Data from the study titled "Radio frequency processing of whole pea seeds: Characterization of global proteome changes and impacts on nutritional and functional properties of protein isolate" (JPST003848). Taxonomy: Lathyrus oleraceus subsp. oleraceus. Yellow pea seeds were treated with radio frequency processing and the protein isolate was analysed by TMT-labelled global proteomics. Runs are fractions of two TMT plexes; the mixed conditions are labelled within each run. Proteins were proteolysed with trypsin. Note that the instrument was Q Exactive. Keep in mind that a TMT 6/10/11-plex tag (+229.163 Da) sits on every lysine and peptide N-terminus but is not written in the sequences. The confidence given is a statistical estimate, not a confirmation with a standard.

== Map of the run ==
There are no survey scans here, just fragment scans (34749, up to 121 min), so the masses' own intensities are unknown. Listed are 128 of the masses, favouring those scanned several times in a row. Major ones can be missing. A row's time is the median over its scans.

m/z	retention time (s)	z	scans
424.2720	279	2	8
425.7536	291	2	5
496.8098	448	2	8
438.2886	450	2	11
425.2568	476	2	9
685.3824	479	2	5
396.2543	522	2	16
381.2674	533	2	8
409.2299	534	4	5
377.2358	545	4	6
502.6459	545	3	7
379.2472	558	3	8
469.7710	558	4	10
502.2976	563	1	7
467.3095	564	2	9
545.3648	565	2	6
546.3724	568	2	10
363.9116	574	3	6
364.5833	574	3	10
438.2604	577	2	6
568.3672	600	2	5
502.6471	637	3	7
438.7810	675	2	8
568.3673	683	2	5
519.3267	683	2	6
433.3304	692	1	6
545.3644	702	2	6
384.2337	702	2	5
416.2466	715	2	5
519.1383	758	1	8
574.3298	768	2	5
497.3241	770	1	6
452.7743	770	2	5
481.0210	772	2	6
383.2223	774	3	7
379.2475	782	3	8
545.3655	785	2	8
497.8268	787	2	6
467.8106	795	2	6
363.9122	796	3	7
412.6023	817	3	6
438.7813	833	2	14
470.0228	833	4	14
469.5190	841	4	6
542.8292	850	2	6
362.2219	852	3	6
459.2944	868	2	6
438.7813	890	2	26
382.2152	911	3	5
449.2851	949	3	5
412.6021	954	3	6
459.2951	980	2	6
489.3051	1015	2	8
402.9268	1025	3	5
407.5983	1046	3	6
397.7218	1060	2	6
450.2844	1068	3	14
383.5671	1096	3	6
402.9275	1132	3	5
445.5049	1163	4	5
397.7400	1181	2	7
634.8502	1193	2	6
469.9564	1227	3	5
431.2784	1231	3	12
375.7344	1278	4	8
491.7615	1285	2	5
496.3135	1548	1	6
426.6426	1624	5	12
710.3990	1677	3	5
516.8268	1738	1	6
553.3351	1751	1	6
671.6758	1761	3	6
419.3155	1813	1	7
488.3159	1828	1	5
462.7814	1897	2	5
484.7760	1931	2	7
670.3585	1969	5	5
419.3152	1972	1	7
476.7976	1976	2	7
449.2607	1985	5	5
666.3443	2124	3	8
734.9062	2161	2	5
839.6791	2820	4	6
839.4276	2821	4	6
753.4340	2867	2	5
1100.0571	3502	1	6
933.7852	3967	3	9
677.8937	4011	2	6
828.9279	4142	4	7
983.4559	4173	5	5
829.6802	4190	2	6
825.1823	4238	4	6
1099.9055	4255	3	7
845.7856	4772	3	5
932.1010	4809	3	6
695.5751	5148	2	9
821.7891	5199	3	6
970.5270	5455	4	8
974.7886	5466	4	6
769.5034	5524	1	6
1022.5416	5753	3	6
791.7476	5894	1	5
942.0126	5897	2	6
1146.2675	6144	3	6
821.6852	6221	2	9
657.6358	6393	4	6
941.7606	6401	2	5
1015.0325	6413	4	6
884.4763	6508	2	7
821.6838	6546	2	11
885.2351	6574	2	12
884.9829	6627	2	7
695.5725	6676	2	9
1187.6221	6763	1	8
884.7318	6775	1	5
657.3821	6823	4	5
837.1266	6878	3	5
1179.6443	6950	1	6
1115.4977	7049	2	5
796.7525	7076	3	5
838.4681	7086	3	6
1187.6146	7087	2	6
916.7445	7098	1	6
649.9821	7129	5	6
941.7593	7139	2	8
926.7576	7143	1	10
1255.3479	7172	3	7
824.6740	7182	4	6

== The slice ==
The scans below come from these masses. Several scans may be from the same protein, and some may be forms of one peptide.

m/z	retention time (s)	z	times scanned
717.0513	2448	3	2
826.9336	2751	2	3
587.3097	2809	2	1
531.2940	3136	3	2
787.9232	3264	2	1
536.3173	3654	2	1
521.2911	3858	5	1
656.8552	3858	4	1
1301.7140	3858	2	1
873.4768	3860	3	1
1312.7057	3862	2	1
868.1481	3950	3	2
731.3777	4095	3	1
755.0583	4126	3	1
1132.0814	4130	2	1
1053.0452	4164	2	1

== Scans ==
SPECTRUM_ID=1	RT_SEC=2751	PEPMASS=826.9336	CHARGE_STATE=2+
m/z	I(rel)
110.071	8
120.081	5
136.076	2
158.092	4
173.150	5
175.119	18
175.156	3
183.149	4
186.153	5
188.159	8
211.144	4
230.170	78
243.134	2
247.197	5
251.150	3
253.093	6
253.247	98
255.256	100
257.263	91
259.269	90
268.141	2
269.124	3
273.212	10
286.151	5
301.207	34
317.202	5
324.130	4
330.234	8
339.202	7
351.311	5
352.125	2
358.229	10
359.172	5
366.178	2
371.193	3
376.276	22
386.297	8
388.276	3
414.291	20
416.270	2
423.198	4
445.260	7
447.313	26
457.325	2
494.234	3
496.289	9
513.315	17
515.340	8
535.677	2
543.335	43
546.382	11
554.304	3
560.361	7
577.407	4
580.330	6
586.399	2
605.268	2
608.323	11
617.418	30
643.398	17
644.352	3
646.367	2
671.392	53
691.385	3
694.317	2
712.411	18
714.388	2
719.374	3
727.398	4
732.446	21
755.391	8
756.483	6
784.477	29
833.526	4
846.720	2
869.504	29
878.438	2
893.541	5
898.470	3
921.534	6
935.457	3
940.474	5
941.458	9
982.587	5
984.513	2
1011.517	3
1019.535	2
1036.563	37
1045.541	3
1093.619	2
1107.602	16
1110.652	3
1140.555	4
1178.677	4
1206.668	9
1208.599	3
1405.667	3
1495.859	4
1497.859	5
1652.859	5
Peptide: QSYFAN[+0.9840]AQPLQR 0.75
Protein: Vicilin 47k (vc-2, D3VNE0), if the peptide is right
Peak assignments:
120.081 F immonium
136.076 Y immonium
158.092 y1-17
175.119 y1
230.170 whole tag
286.151 y2-17
330.234 a1
358.229 b1
445.260 b2
496.289 y4-17
513.315 y4
580.330 a3
608.323 b3
712.411 y6
727.398 a4
755.391 b4
898.470 y8
941.458 b6
1045.541 y9
1140.555 b8
1208.599 y10
1652.859 p

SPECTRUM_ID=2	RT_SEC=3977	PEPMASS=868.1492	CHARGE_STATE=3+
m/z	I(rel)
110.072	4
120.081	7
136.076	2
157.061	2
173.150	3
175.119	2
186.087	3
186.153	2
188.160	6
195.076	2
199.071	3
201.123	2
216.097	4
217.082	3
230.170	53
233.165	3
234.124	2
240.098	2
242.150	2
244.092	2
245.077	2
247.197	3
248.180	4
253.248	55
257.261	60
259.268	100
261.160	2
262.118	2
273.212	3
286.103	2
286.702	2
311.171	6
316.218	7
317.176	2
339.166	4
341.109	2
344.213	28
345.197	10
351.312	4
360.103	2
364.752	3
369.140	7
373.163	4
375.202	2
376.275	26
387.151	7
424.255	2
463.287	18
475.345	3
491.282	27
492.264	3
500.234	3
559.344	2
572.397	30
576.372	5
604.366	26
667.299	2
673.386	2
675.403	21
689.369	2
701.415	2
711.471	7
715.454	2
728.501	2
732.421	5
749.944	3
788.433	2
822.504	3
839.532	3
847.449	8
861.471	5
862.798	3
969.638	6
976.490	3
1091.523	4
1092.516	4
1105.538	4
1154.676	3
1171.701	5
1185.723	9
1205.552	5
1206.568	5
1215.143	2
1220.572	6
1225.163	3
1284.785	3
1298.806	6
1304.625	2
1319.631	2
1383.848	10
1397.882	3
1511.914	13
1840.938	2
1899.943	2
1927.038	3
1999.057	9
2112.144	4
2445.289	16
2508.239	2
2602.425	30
Peptide: NFLAGEEDNVISQVERPVK 0.99
Protein: Vicilin 47k (vc-2, D3VNE0)
Peak assignments:
120.081 F immonium
230.170 whole tag
242.150 LAG internal
286.702 y3(2+)
316.218 a1
344.213 b1
364.752 y4(2+)
376.275 y1
387.151 AGEE internal
463.287 a2
475.345 y2
491.282 b2
572.397 y3
576.372 a3
604.366 b3
675.403 b4
711.471 y4-17
728.501 y4
732.421 b5
839.532 y5-18
861.471 b6
1105.538 b8
1154.676 y8-17
1171.701 y8
1284.785 y9
1383.848 y10
1999.057 y16
2112.144 y17
2602.425 p

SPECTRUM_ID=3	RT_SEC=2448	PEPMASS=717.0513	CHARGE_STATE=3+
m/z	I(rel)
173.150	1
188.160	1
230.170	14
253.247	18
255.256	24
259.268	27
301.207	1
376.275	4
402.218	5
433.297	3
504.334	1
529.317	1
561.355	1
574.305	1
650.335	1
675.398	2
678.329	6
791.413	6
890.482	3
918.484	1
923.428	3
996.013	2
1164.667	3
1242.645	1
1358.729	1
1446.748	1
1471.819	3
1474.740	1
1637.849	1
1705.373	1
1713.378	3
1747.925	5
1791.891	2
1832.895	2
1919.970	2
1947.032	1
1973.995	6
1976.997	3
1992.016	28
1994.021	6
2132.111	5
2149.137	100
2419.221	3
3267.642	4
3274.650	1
Peptide: GDFELVGQRNENQGK 0.90
Protein: Vicilin 47k (vc-2, D3VNE0)
Peak assignments:
230.170 whole tag
376.275 y1
402.218 b2
433.297 y2
561.355 y3
650.335 a4
675.398 y4
678.329 b4
791.413 b5
890.482 b6
918.484 y6
1242.645 y9-17
1358.729 y10
1446.748 a11
1471.819 y11
1474.740 b11
1747.925 y13
2149.137 p

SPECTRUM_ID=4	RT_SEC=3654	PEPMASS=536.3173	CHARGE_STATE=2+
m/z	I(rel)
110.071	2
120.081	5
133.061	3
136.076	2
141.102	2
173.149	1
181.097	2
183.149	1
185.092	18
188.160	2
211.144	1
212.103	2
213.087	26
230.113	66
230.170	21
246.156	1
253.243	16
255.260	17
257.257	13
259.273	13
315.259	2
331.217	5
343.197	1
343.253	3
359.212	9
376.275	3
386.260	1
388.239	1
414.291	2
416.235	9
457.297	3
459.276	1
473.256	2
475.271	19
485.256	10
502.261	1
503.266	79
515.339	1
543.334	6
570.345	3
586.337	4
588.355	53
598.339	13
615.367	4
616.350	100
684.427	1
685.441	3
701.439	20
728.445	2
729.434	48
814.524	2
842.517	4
Peptide: EGSLLLPN 0.99
Protein: Vicilin 47k (vc-2, D3VNE0)
Peak assignments:
133.061 y1
183.149 LP-28 internal
211.144 LP internal
212.103 y2-18
213.087 y2-17
230.113 y2
230.170 whole tag
331.217 a1
343.197 y3
359.212 b1
388.239 a2
416.235 b2
475.271 a3
485.256 b3-18
503.266 b3
588.355 a4
598.339 b4-18
616.350 b4
701.439 a5
729.434 b5
814.524 a6
842.517 b6

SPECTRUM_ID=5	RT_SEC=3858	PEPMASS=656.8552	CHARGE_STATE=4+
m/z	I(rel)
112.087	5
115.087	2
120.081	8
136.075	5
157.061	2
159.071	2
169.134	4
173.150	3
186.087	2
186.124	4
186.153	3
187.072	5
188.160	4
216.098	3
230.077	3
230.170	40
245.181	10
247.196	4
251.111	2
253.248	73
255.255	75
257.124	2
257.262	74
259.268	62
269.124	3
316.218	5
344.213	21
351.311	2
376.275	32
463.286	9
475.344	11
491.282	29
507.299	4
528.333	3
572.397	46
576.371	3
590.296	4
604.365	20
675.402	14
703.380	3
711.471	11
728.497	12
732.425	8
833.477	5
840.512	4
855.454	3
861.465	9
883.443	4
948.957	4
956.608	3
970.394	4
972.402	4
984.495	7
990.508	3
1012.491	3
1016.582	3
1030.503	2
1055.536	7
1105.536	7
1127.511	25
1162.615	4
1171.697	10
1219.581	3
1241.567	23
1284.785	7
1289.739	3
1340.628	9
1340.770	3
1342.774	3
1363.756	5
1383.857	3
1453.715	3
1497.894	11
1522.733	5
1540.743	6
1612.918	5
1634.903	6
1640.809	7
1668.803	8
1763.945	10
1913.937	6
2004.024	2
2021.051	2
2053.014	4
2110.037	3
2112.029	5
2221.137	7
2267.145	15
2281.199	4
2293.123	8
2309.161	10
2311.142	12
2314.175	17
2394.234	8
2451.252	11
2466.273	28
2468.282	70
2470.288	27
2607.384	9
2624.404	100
Compared with scan 2, this peptide measures about 21.97 Da heavier. The peaks in common include scan 2's b6, y1, y2, y3, y4, y8, y9 and y10. Shifted by that mass: scan 2's b8 to 1127.511, y16 to 2021.051.
Peptide: NFLAGEEDNVISQVERPVK, carrying a sodium ion in place of a proton (+21.982 Da) at an undetermined site 0.90
Protein: Vicilin 47k (vc-2, D3VNE0)
Peak assignments:
112.087 R-17 immonium
120.081 F immonium
230.170 whole tag
316.218 a1
344.213 b1
376.275 y1
463.286 a2
475.344 y2
491.282 b2
572.397 y3
576.371 a3
604.365 b3
675.402 b4
711.471 y4-17
728.497 y4
732.425 b5
840.512 y5-17
861.465 b6
956.608 y6
990.508 b7
1127.511 b8
1171.697 y8
1241.567 b9
1284.785 y9
1340.628 b10
1383.857 y10
1453.715 b11
1497.894 y11
1522.733 b12-18
1540.743 b12
1634.903 y12
1640.809 a13
1668.803 b13
1763.945 y13
2004.024 y16-17
2021.051 y16
2053.014 b16
2281.199 y18
2624.404 p

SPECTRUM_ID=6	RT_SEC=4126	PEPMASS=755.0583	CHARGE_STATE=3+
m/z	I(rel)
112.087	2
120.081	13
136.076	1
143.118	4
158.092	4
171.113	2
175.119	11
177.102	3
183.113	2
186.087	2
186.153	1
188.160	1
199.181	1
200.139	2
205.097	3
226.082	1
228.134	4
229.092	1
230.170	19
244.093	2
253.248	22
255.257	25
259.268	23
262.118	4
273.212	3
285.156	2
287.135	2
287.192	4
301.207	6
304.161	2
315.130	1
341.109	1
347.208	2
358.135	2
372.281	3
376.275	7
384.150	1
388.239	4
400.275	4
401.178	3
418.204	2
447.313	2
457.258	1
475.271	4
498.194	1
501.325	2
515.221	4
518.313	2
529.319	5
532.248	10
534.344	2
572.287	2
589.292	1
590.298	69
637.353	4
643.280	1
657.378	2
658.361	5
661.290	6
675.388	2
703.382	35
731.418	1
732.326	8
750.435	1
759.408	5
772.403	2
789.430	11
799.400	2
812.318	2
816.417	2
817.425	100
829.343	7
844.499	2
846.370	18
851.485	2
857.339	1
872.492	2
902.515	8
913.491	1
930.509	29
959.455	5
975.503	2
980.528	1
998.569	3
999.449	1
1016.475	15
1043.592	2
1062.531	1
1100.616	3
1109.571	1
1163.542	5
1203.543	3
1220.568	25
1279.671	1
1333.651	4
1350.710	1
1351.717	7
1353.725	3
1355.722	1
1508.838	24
Peptide: ASSDLNLIGFGINAENNER 0.99
Protein: Vicilin 47k (vc-2, D3VNE0)
Peak assignments:
112.087 R-17 immonium
120.081 F immonium
143.118 IG-28 internal
158.092 y1-17
171.113 IG internal
175.119 y1
177.102 GF-28 internal
186.087 NA internal
200.139 LN-28 internal
205.097 GF internal
226.082 EN-18 internal
228.134 LN internal
229.092 NN internal
230.170 whole tag
244.093 EN internal
262.118 GFG internal
273.212 a1
285.156 GIN internal
287.135 y2-17
301.207 b1
304.161 y2
315.130 NAE internal
358.135 ENN internal
388.239 b2
401.178 y3-17
418.204 y3
457.258 b3-18
475.271 b3
515.221 y4-17
532.248 y4
572.287 b4-18
590.298 b4
643.280 y5-18
661.290 y5
675.388 a5
703.382 b5
732.326 y6
789.430 a6
817.425 b6
829.343 y7-17
846.370 y7
902.515 a7
913.491 b7-17
930.509 b7
959.455 y8
999.449 y9-17
1016.475 y9
1043.592 b8
1100.616 b9
1163.542 y10
1203.543 y11-17
1220.568 y11
1333.651 y12

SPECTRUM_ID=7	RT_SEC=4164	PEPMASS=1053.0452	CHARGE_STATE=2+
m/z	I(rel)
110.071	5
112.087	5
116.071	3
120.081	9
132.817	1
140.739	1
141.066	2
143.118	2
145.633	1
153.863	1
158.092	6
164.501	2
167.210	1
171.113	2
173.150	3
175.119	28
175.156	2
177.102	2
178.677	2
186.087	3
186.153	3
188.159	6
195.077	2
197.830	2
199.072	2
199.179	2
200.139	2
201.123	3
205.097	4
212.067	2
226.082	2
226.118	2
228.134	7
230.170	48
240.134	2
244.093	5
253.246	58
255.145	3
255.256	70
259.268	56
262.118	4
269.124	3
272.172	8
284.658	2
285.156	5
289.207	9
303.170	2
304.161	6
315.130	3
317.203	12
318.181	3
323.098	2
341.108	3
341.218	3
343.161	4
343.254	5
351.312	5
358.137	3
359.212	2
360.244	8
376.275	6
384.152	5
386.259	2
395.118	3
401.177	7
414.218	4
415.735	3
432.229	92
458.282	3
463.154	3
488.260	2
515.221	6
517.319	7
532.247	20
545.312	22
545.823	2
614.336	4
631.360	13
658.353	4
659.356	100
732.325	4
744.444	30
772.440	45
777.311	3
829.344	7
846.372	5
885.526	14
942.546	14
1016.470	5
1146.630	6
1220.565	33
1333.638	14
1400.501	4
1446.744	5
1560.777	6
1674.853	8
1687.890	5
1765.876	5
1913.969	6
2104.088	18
Compared with scan 6, the neutral mass is about 158.08 Da lighter. Recurring here: that scan's y1, y2, y4, y6, y7, y9, y11 and y12. Moved by the same mass: that scan's b3 to 317.203 (b1 here), b4 to 432.229 (b2 here), b5 to 545.312 (b3 here), b6 to 659.356 (b4 here), b7 to 772.440 (b5 here).
Peptide: SDLNLIGFGINAENNER 0.99
Protein: Vicilin 47k (vc-2, D3VNE0)
Peak assignments:
112.087 R-17 immonium
120.081 F immonium
143.118 IG-28 internal
158.092 y1-17
171.113 IG internal
175.119 y1
177.102 GF-28 internal
186.087 NA internal
200.139 LN-28 internal
205.097 GF internal
226.082 EN-18 internal
228.134 LN internal
230.170 whole tag
244.093 EN internal
262.118 GFG internal
285.156 GIN internal
289.207 a1
304.161 y2
315.130 NAE internal
317.203 b1
318.181 IGF internal
341.218 LNL internal
343.161 DLN internal
358.137 ENN internal
401.177 y3-17
414.218 b2-18
432.229 b2
515.221 y4-17
517.319 a3
532.247 y4
545.312 b3
631.360 a4
659.356 b4
732.325 y6
744.444 a5
772.440 b5
829.344 y7-17
846.372 y7
885.526 b6
942.546 b7
1016.470 y9
1146.630 b9
1220.565 y11
1333.638 y12
1446.744 y13
1560.777 y14
1687.890 b14

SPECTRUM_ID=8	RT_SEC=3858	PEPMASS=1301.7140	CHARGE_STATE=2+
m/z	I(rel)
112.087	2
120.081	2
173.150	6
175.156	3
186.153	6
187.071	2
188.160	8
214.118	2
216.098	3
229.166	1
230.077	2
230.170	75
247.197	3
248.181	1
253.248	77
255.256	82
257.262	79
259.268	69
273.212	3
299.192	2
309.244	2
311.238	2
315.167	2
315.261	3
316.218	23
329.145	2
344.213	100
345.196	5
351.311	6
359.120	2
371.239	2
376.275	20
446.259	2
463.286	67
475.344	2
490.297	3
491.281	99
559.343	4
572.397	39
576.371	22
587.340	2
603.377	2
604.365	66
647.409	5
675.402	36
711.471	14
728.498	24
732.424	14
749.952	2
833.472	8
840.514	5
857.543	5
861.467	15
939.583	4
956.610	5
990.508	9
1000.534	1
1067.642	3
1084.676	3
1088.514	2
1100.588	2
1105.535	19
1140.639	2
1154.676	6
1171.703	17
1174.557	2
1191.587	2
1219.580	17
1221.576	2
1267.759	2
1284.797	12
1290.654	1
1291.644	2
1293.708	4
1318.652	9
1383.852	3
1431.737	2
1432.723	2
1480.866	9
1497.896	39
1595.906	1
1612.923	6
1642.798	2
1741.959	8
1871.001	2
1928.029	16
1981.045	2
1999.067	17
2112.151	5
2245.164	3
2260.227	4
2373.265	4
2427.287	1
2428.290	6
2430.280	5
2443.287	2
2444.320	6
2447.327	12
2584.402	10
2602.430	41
Same neutral mass as scan 2, at another charge, but 2 min earlier. Shared peaks include that scan's y1, y2, y3, y4, y8, y10, y16 and y17.
Peptide: NFLAGEEDNVISQVERPVK 0.99
Protein: Vicilin 47k (vc-2, D3VNE0)
Peak assignments:
112.087 R-17 immonium
120.081 F immonium
187.071 GE internal
214.118 NV internal
216.098 SQ internal
230.077 DN internal
230.170 whole tag
315.167 SQV internal
316.218 a1
329.145 DNV internal
344.213 b1
359.120 EDN internal
376.275 y1
463.286 a2
475.344 y2
491.281 b2
572.397 y3
576.371 a3
587.340 b3-17
604.365 b3
647.409 a4
675.402 b4
711.471 y4-17
728.498 y4
732.424 b5
833.472 a6
840.514 y5-17
857.543 y5
861.467 b6
939.583 y6-17
956.610 y6
990.508 b7
1067.642 y7-17
1084.676 y7
1088.514 b8-17
1105.535 b8
1154.676 y8-17
1171.703 y8
1191.587 a9
1219.580 b9
1267.759 y9-17
1290.654 a10
1318.652 b10
1383.852 y10
1431.737 b11
1480.866 y11-17
1497.896 y11
1595.906 y12-17
1612.923 y12
1741.959 y13
1871.001 y14
1928.029 y15
1981.045 y16-18
1999.067 y16
2112.151 y17
2602.430 p

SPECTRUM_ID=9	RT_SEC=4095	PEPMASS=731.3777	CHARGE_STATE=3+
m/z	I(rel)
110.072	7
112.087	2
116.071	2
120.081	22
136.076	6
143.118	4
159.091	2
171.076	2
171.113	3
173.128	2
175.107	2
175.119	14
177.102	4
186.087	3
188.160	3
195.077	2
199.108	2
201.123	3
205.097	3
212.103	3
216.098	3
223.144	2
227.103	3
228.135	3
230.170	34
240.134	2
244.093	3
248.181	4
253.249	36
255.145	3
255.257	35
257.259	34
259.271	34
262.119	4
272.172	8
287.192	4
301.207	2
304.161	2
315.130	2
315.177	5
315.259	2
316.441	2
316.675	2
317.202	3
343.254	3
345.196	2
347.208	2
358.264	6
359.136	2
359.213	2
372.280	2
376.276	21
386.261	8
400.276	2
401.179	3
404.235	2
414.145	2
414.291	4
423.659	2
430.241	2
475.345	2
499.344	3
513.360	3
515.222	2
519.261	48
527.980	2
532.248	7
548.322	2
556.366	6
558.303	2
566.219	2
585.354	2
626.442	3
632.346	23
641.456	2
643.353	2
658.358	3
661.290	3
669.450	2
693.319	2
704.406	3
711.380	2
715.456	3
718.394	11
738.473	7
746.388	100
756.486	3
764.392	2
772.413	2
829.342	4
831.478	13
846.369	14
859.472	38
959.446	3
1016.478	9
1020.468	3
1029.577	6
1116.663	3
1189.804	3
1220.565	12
Against scan 6, this peptide measures about 71.04 Da lighter. Recurring here: scan 6's y1, y2, y4, y5, y7, y8, y9 and y11. Shifted by that mass: that scan's b2 to 317.202 (b1 here), b3 to 404.235 (b2 here), b4 to 519.261 (b3 here), b5 to 632.346 (b4 here), b6 to 746.388 (b5 here).
Peptide: SSDLNLIGFGINAENNER 0.99
Protein: Vicilin 47k (vc-2, D3VNE0)
Peak assignments:
112.087 R-17 immonium
120.081 F immonium
143.118 IG-28 internal
171.113 IG internal
175.119 y1
177.102 GF-28 internal
186.087 NA internal
205.097 GF internal
216.098 EN-28 internal
228.135 LN internal
230.170 whole tag
244.093 EN internal
262.119 GFG internal
304.161 y2
315.130 NAE internal
317.202 b1
401.179 y3-17
404.235 b2
515.222 y4-17
519.261 b3
532.248 y4
632.346 b4
661.290 y5
718.394 a5
746.388 b5
829.342 y7-17
831.478 a6
846.369 y7
859.472 b6
959.446 y8
1016.478 y9
1029.577 b8
1220.565 y11

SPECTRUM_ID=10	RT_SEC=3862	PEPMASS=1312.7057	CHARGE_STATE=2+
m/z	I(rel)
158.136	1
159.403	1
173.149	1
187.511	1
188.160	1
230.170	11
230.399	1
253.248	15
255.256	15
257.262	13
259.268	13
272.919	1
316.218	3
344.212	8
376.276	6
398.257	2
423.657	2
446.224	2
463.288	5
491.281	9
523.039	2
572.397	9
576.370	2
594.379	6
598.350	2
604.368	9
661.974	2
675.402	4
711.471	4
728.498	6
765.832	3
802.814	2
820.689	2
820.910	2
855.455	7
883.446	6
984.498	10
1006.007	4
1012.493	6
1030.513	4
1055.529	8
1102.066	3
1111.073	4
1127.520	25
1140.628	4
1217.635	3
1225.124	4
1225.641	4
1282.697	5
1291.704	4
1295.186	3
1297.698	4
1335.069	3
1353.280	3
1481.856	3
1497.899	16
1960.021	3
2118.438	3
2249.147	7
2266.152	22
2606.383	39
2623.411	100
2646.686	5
The same neutral mass as scan 5, at another charge and at about the same time. A modification may sit on another residue here, which would move the fragments between the two sites. The peaks in common include scan 5's b2, b3, b4, b8, y1, y3, y4 and y11.
Peptide: NFLAGEEDNVISQVERPVK, carrying a sodium ion in place of a proton (+21.982 Da) at an undetermined site 0.90
Protein: Vicilin 47k (vc-2, D3VNE0)
Peak assignments:
230.170 whole tag
316.218 a1
344.212 b1
376.276 y1
463.288 a2
491.281 b2
572.397 y3
576.370 a3
604.368 b3
675.402 b4
711.471 y4-17
728.498 y4
855.455 a6
883.446 b6
984.498 a7
1012.493 b7
1127.520 b8
1497.899 y11
2249.147 b18

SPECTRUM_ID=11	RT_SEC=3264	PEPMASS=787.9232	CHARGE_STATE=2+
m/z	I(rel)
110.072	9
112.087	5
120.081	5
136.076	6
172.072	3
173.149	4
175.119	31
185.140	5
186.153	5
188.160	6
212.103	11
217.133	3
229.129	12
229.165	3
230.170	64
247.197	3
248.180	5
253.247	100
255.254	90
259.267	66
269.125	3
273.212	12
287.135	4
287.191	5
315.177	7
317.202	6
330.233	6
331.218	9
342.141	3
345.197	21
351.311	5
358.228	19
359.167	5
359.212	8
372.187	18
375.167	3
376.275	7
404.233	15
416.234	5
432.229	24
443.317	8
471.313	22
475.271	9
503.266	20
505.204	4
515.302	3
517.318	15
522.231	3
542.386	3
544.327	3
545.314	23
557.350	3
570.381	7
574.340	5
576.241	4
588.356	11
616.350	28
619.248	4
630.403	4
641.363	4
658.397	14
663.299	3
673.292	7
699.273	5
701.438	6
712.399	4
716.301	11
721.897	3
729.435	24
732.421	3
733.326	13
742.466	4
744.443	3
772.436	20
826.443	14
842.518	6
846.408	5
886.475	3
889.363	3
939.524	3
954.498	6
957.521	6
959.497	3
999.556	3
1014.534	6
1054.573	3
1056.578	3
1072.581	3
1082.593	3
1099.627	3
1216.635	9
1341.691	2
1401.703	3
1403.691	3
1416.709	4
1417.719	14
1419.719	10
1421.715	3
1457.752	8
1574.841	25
Compared with scan 4, this peptide measures about 503.21 Da heavier. Shared peaks include that scan's b1, b2, b3, b4, b5 and b6. Moved by the same mass: scan 4's y2 to 733.326 (y6 here), y3 to 846.408 (y7 here).
Peptide: EGSLLLPNYN[-17.0265]SR 0.75
Protein: Vicilin 47k (vc-2, D3VNE0), if the peptide is right
Peak assignments:
112.087 R-17 immonium
136.076 Y immonium
175.119 y1
230.170 whole tag
331.218 a1
342.141 y3-17
359.167 y3
359.212 b1
416.234 b2
475.271 a3
503.266 b3
505.204 y4-17
522.231 y4
588.356 a4
616.350 b4
619.248 y5-17
701.438 a5
716.301 y6-17
729.435 b5
733.326 y6
842.518 b6
846.408 y7
959.497 y8
1054.573 y9-18
1072.581 y9
1216.635 y11
1574.841 p

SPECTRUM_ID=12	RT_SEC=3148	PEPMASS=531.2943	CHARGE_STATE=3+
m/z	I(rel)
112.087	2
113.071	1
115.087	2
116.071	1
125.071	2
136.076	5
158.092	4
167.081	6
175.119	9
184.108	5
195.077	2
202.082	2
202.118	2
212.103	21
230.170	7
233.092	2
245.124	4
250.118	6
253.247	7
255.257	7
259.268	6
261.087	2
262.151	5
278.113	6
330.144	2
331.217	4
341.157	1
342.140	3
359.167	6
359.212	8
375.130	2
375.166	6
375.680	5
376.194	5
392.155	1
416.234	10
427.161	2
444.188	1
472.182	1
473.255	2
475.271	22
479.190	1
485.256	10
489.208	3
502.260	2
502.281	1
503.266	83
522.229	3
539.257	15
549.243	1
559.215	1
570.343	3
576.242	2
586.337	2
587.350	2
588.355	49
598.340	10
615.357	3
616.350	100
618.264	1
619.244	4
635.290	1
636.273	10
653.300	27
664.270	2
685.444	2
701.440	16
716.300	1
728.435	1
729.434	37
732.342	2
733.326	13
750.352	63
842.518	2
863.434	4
Against scan 4, the neutral mass is about 520.24 Da heavier. Recurring here: scan 4's b1, b2, b3, b4, b5 and b6. Shifted by that mass: that scan's y1 to 653.300 (y5 here), y2 to 750.352 (y6 here), y3 to 863.434 (y7 here).
Peptide: EGSLLLPNYNSR 0.99
Protein: Vicilin 47k (vc-2, D3VNE0)
Peak assignments:
112.087 R-17 immonium
136.076 Y immonium
158.092 y1-17
175.119 y1
184.108 PN-28 internal
202.082 NS internal
212.103 PN internal
230.170 whole tag
245.124 y2-17
250.118 NY-28 internal
262.151 y2
278.113 NY internal
331.217 a1
359.167 y3-17
359.212 b1
375.166 PNY internal
375.680 y6(2+)
376.194 y3
392.155 NYN internal
416.234 b2
475.271 a3
479.190 NYNS internal
485.256 b3-18
489.208 PNYN internal
503.266 b3
522.229 y4-17
539.257 y4
576.242 PNYNS internal
588.355 a4
598.340 b4-18
616.350 b4
635.290 y5-18
636.273 y5-17
653.300 y5
701.440 a5
729.434 b5
732.342 y6-18
733.326 y6-17
750.352 y6
842.518 b6
863.434 y7

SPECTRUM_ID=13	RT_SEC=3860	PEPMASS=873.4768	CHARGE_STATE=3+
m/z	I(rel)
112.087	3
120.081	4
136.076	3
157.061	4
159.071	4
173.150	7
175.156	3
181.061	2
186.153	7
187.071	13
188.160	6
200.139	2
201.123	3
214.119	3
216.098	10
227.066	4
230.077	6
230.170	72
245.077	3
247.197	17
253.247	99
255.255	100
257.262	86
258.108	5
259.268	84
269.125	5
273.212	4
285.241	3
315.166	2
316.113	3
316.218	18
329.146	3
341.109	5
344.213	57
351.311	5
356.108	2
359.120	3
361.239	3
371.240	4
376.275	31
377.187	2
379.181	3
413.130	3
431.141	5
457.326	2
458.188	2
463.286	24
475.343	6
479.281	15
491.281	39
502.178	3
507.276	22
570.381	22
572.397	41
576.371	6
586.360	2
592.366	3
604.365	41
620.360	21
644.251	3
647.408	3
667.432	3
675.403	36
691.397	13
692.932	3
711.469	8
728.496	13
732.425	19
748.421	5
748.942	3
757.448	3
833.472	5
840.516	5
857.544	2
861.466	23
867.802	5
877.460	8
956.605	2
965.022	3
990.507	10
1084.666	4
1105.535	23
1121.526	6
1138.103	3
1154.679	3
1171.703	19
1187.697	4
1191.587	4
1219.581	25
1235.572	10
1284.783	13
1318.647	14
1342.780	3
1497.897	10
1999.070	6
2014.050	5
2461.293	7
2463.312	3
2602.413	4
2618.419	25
Peptide: no confident match

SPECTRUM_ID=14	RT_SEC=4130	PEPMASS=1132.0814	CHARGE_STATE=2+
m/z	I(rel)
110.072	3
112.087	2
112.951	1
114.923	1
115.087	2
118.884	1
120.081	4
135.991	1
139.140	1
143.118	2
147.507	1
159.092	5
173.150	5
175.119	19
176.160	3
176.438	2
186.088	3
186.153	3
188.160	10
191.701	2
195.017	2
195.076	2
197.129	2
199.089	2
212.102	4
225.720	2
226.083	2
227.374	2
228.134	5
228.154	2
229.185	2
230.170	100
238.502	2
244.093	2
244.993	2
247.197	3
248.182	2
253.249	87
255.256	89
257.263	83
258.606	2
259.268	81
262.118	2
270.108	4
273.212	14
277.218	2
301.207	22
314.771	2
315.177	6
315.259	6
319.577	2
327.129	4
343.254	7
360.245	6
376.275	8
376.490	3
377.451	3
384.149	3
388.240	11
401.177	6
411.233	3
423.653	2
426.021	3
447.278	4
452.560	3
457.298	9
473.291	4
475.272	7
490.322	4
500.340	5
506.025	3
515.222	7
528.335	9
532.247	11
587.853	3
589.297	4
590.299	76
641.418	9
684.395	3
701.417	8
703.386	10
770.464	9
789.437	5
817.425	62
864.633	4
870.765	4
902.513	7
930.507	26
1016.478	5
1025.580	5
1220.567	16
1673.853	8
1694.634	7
Same neutral mass as scan 6, in a different charge state and at about the same time. Shared peaks include scan 6's b4, b5, b6, b7, y1, y4, y9 and y11.
Peptide: ASSDLNLIGFGINAENNER 0.99
Protein: Vicilin 47k (vc-2, D3VNE0)
Peak assignments:
112.087 R-17 immonium
120.081 F immonium
175.119 y1
230.170 whole tag
262.118 GFG internal
273.212 a1
301.207 b1
360.245 a2
388.240 b2
401.177 y3-17
447.278 a3
475.272 b3
515.222 y4-17
532.247 y4
590.299 b4
703.386 b5
817.425 b6
902.513 a7
930.507 b7
1016.478 y9
1025.580 b8-18
1220.567 y11
1673.853 y15

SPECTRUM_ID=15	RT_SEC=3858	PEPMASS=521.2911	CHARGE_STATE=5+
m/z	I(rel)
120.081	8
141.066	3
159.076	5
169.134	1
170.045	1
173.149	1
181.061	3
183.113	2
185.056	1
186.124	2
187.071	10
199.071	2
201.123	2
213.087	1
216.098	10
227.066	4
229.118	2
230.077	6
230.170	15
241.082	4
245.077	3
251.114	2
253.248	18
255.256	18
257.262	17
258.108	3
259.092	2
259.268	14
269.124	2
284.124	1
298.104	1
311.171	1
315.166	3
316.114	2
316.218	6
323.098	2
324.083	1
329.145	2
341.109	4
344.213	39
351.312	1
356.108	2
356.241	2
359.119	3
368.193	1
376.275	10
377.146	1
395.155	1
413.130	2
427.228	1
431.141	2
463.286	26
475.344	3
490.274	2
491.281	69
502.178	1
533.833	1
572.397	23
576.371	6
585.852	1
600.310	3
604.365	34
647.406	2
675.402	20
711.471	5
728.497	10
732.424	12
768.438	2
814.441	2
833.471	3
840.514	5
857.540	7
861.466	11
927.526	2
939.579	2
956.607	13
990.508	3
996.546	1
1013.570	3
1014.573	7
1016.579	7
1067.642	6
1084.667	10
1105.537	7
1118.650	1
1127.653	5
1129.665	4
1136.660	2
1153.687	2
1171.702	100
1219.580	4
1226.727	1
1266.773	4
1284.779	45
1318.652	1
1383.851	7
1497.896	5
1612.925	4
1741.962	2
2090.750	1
The same neutral mass as scan 8, at another charge and at about the same time. Shared peaks include scan 8's y5, y6, y7, y8, y10, y11, y12 and y13.
Peptide: NFLAGEEDNVISQVERPVK 0.99
Protein: Vicilin 47k (vc-2, D3VNE0)
Peak assignments:
120.081 F immonium
159.076 GE-28 internal
183.113 IS-18 internal
187.071 GE internal
201.123 IS internal
216.098 SQ internal
227.066 ED-18 internal
229.118 VE internal
230.077 DN internal
230.170 whole tag
241.082 EE-18 internal
245.077 ED internal
258.108 AGE internal
259.092 EE internal
298.104 GEE-18 internal
315.166 SQV internal
316.114 GEE internal
316.218 a1
329.145 DNV internal
341.109 EDN-18 internal
344.213 b1
356.241 y4-17(2+)
359.119 EDN internal
376.275 y1
431.141 GEED internal
463.286 a2
475.344 y2
491.281 b2
533.833 y7-18(2+)
572.397 y3
576.371 a3
604.365 b3
647.406 a4
675.402 b4
711.471 y4-17
728.497 y4
732.424 b5
833.471 a6
840.514 y5-17
857.540 y5
861.466 b6
939.579 y6-17
956.607 y6
990.508 b7
1067.642 y7-17
1084.667 y7
1105.537 b8
1153.687 y8-18
1171.702 y8
1219.580 b9
1266.773 y9-18
1284.779 y9
1318.652 b10
1383.851 y10
1497.896 y11
1612.925 y12
1741.962 y13

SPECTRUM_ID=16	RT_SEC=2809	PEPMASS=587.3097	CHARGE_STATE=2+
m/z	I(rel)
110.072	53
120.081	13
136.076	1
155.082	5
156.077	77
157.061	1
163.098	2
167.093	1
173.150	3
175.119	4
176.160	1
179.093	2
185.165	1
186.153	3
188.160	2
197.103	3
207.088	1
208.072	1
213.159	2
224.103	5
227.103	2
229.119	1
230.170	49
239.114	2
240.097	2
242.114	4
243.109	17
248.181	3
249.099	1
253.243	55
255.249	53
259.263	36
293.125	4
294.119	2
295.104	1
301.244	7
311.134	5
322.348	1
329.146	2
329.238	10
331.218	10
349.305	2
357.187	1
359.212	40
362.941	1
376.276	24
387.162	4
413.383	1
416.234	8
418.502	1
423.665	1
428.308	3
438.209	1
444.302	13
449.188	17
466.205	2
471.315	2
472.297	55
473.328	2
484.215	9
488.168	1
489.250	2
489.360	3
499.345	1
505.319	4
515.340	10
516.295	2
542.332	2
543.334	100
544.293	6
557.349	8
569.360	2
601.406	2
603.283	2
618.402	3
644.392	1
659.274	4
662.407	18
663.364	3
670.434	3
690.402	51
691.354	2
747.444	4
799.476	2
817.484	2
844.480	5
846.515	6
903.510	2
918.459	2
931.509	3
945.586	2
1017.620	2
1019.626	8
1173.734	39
Peptide: ELAFPGSSH 0.99
Protein: Vicilin 47k (vc-2, D3VNE0)
Peak assignments:
110.072 H immonium
120.081 F immonium
155.082 PG internal
156.077 y1
224.103 PGS-18 internal
230.170 whole tag
242.114 PGS internal
243.109 y2
329.146 PGSS internal
331.218 a1
359.212 b1
387.162 y4
444.302 a2
466.205 y5-18
472.297 b2
484.215 y5
515.340 a3
543.334 b3
662.407 a4
690.402 b4
844.480 b6
903.510 a7
931.509 b7

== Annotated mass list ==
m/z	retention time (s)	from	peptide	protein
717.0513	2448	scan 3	GDFELVGQRNENQGK	vc-2
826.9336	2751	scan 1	QSYFAN[+0.9840]AQPLQR (uncertain)	vc-2, if the peptide is right
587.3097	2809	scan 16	ELAFPGSSH	vc-2
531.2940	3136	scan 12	EGSLLLPNYNSR	vc-2
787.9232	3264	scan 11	EGSLLLPNYN[-17.0265]SR (uncertain)	vc-2, if the peptide is right
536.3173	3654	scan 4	EGSLLLPN	vc-2
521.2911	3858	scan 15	NFLAGEEDNVISQVERPVK	vc-2
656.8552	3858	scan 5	NFLAGEEDNVISQVERPVK plus a sodium ion in place of a proton (+21.982 Da), site not determined	vc-2
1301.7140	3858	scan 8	NFLAGEEDNVISQVERPVK	vc-2
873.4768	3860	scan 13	no label	-
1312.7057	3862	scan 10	NFLAGEEDNVISQVERPVK with a sodium ion in place of a proton (+21.982 Da); the site is not settled	vc-2
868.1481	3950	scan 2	NFLAGEEDNVISQVERPVK	vc-2
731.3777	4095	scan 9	SSDLNLIGFGINAENNER	vc-2
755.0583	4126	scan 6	ASSDLNLIGFGINAENNER	vc-2
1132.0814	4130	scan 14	ASSDLNLIGFGINAENNER	vc-2
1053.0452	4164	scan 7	SDLNLIGFGINAENNER	vc-2

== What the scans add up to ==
- Scans 2, 3, 4, 5, 6, 7, 8, 9, 10, 12, 14, 15 and 16: 8 peptides of Vicilin 47k (vc-2, D3VNE0). These scans cover residues 294-305, 317-331 and 372-418 of its 441 residues. Scans 1 and 11 may belong here too.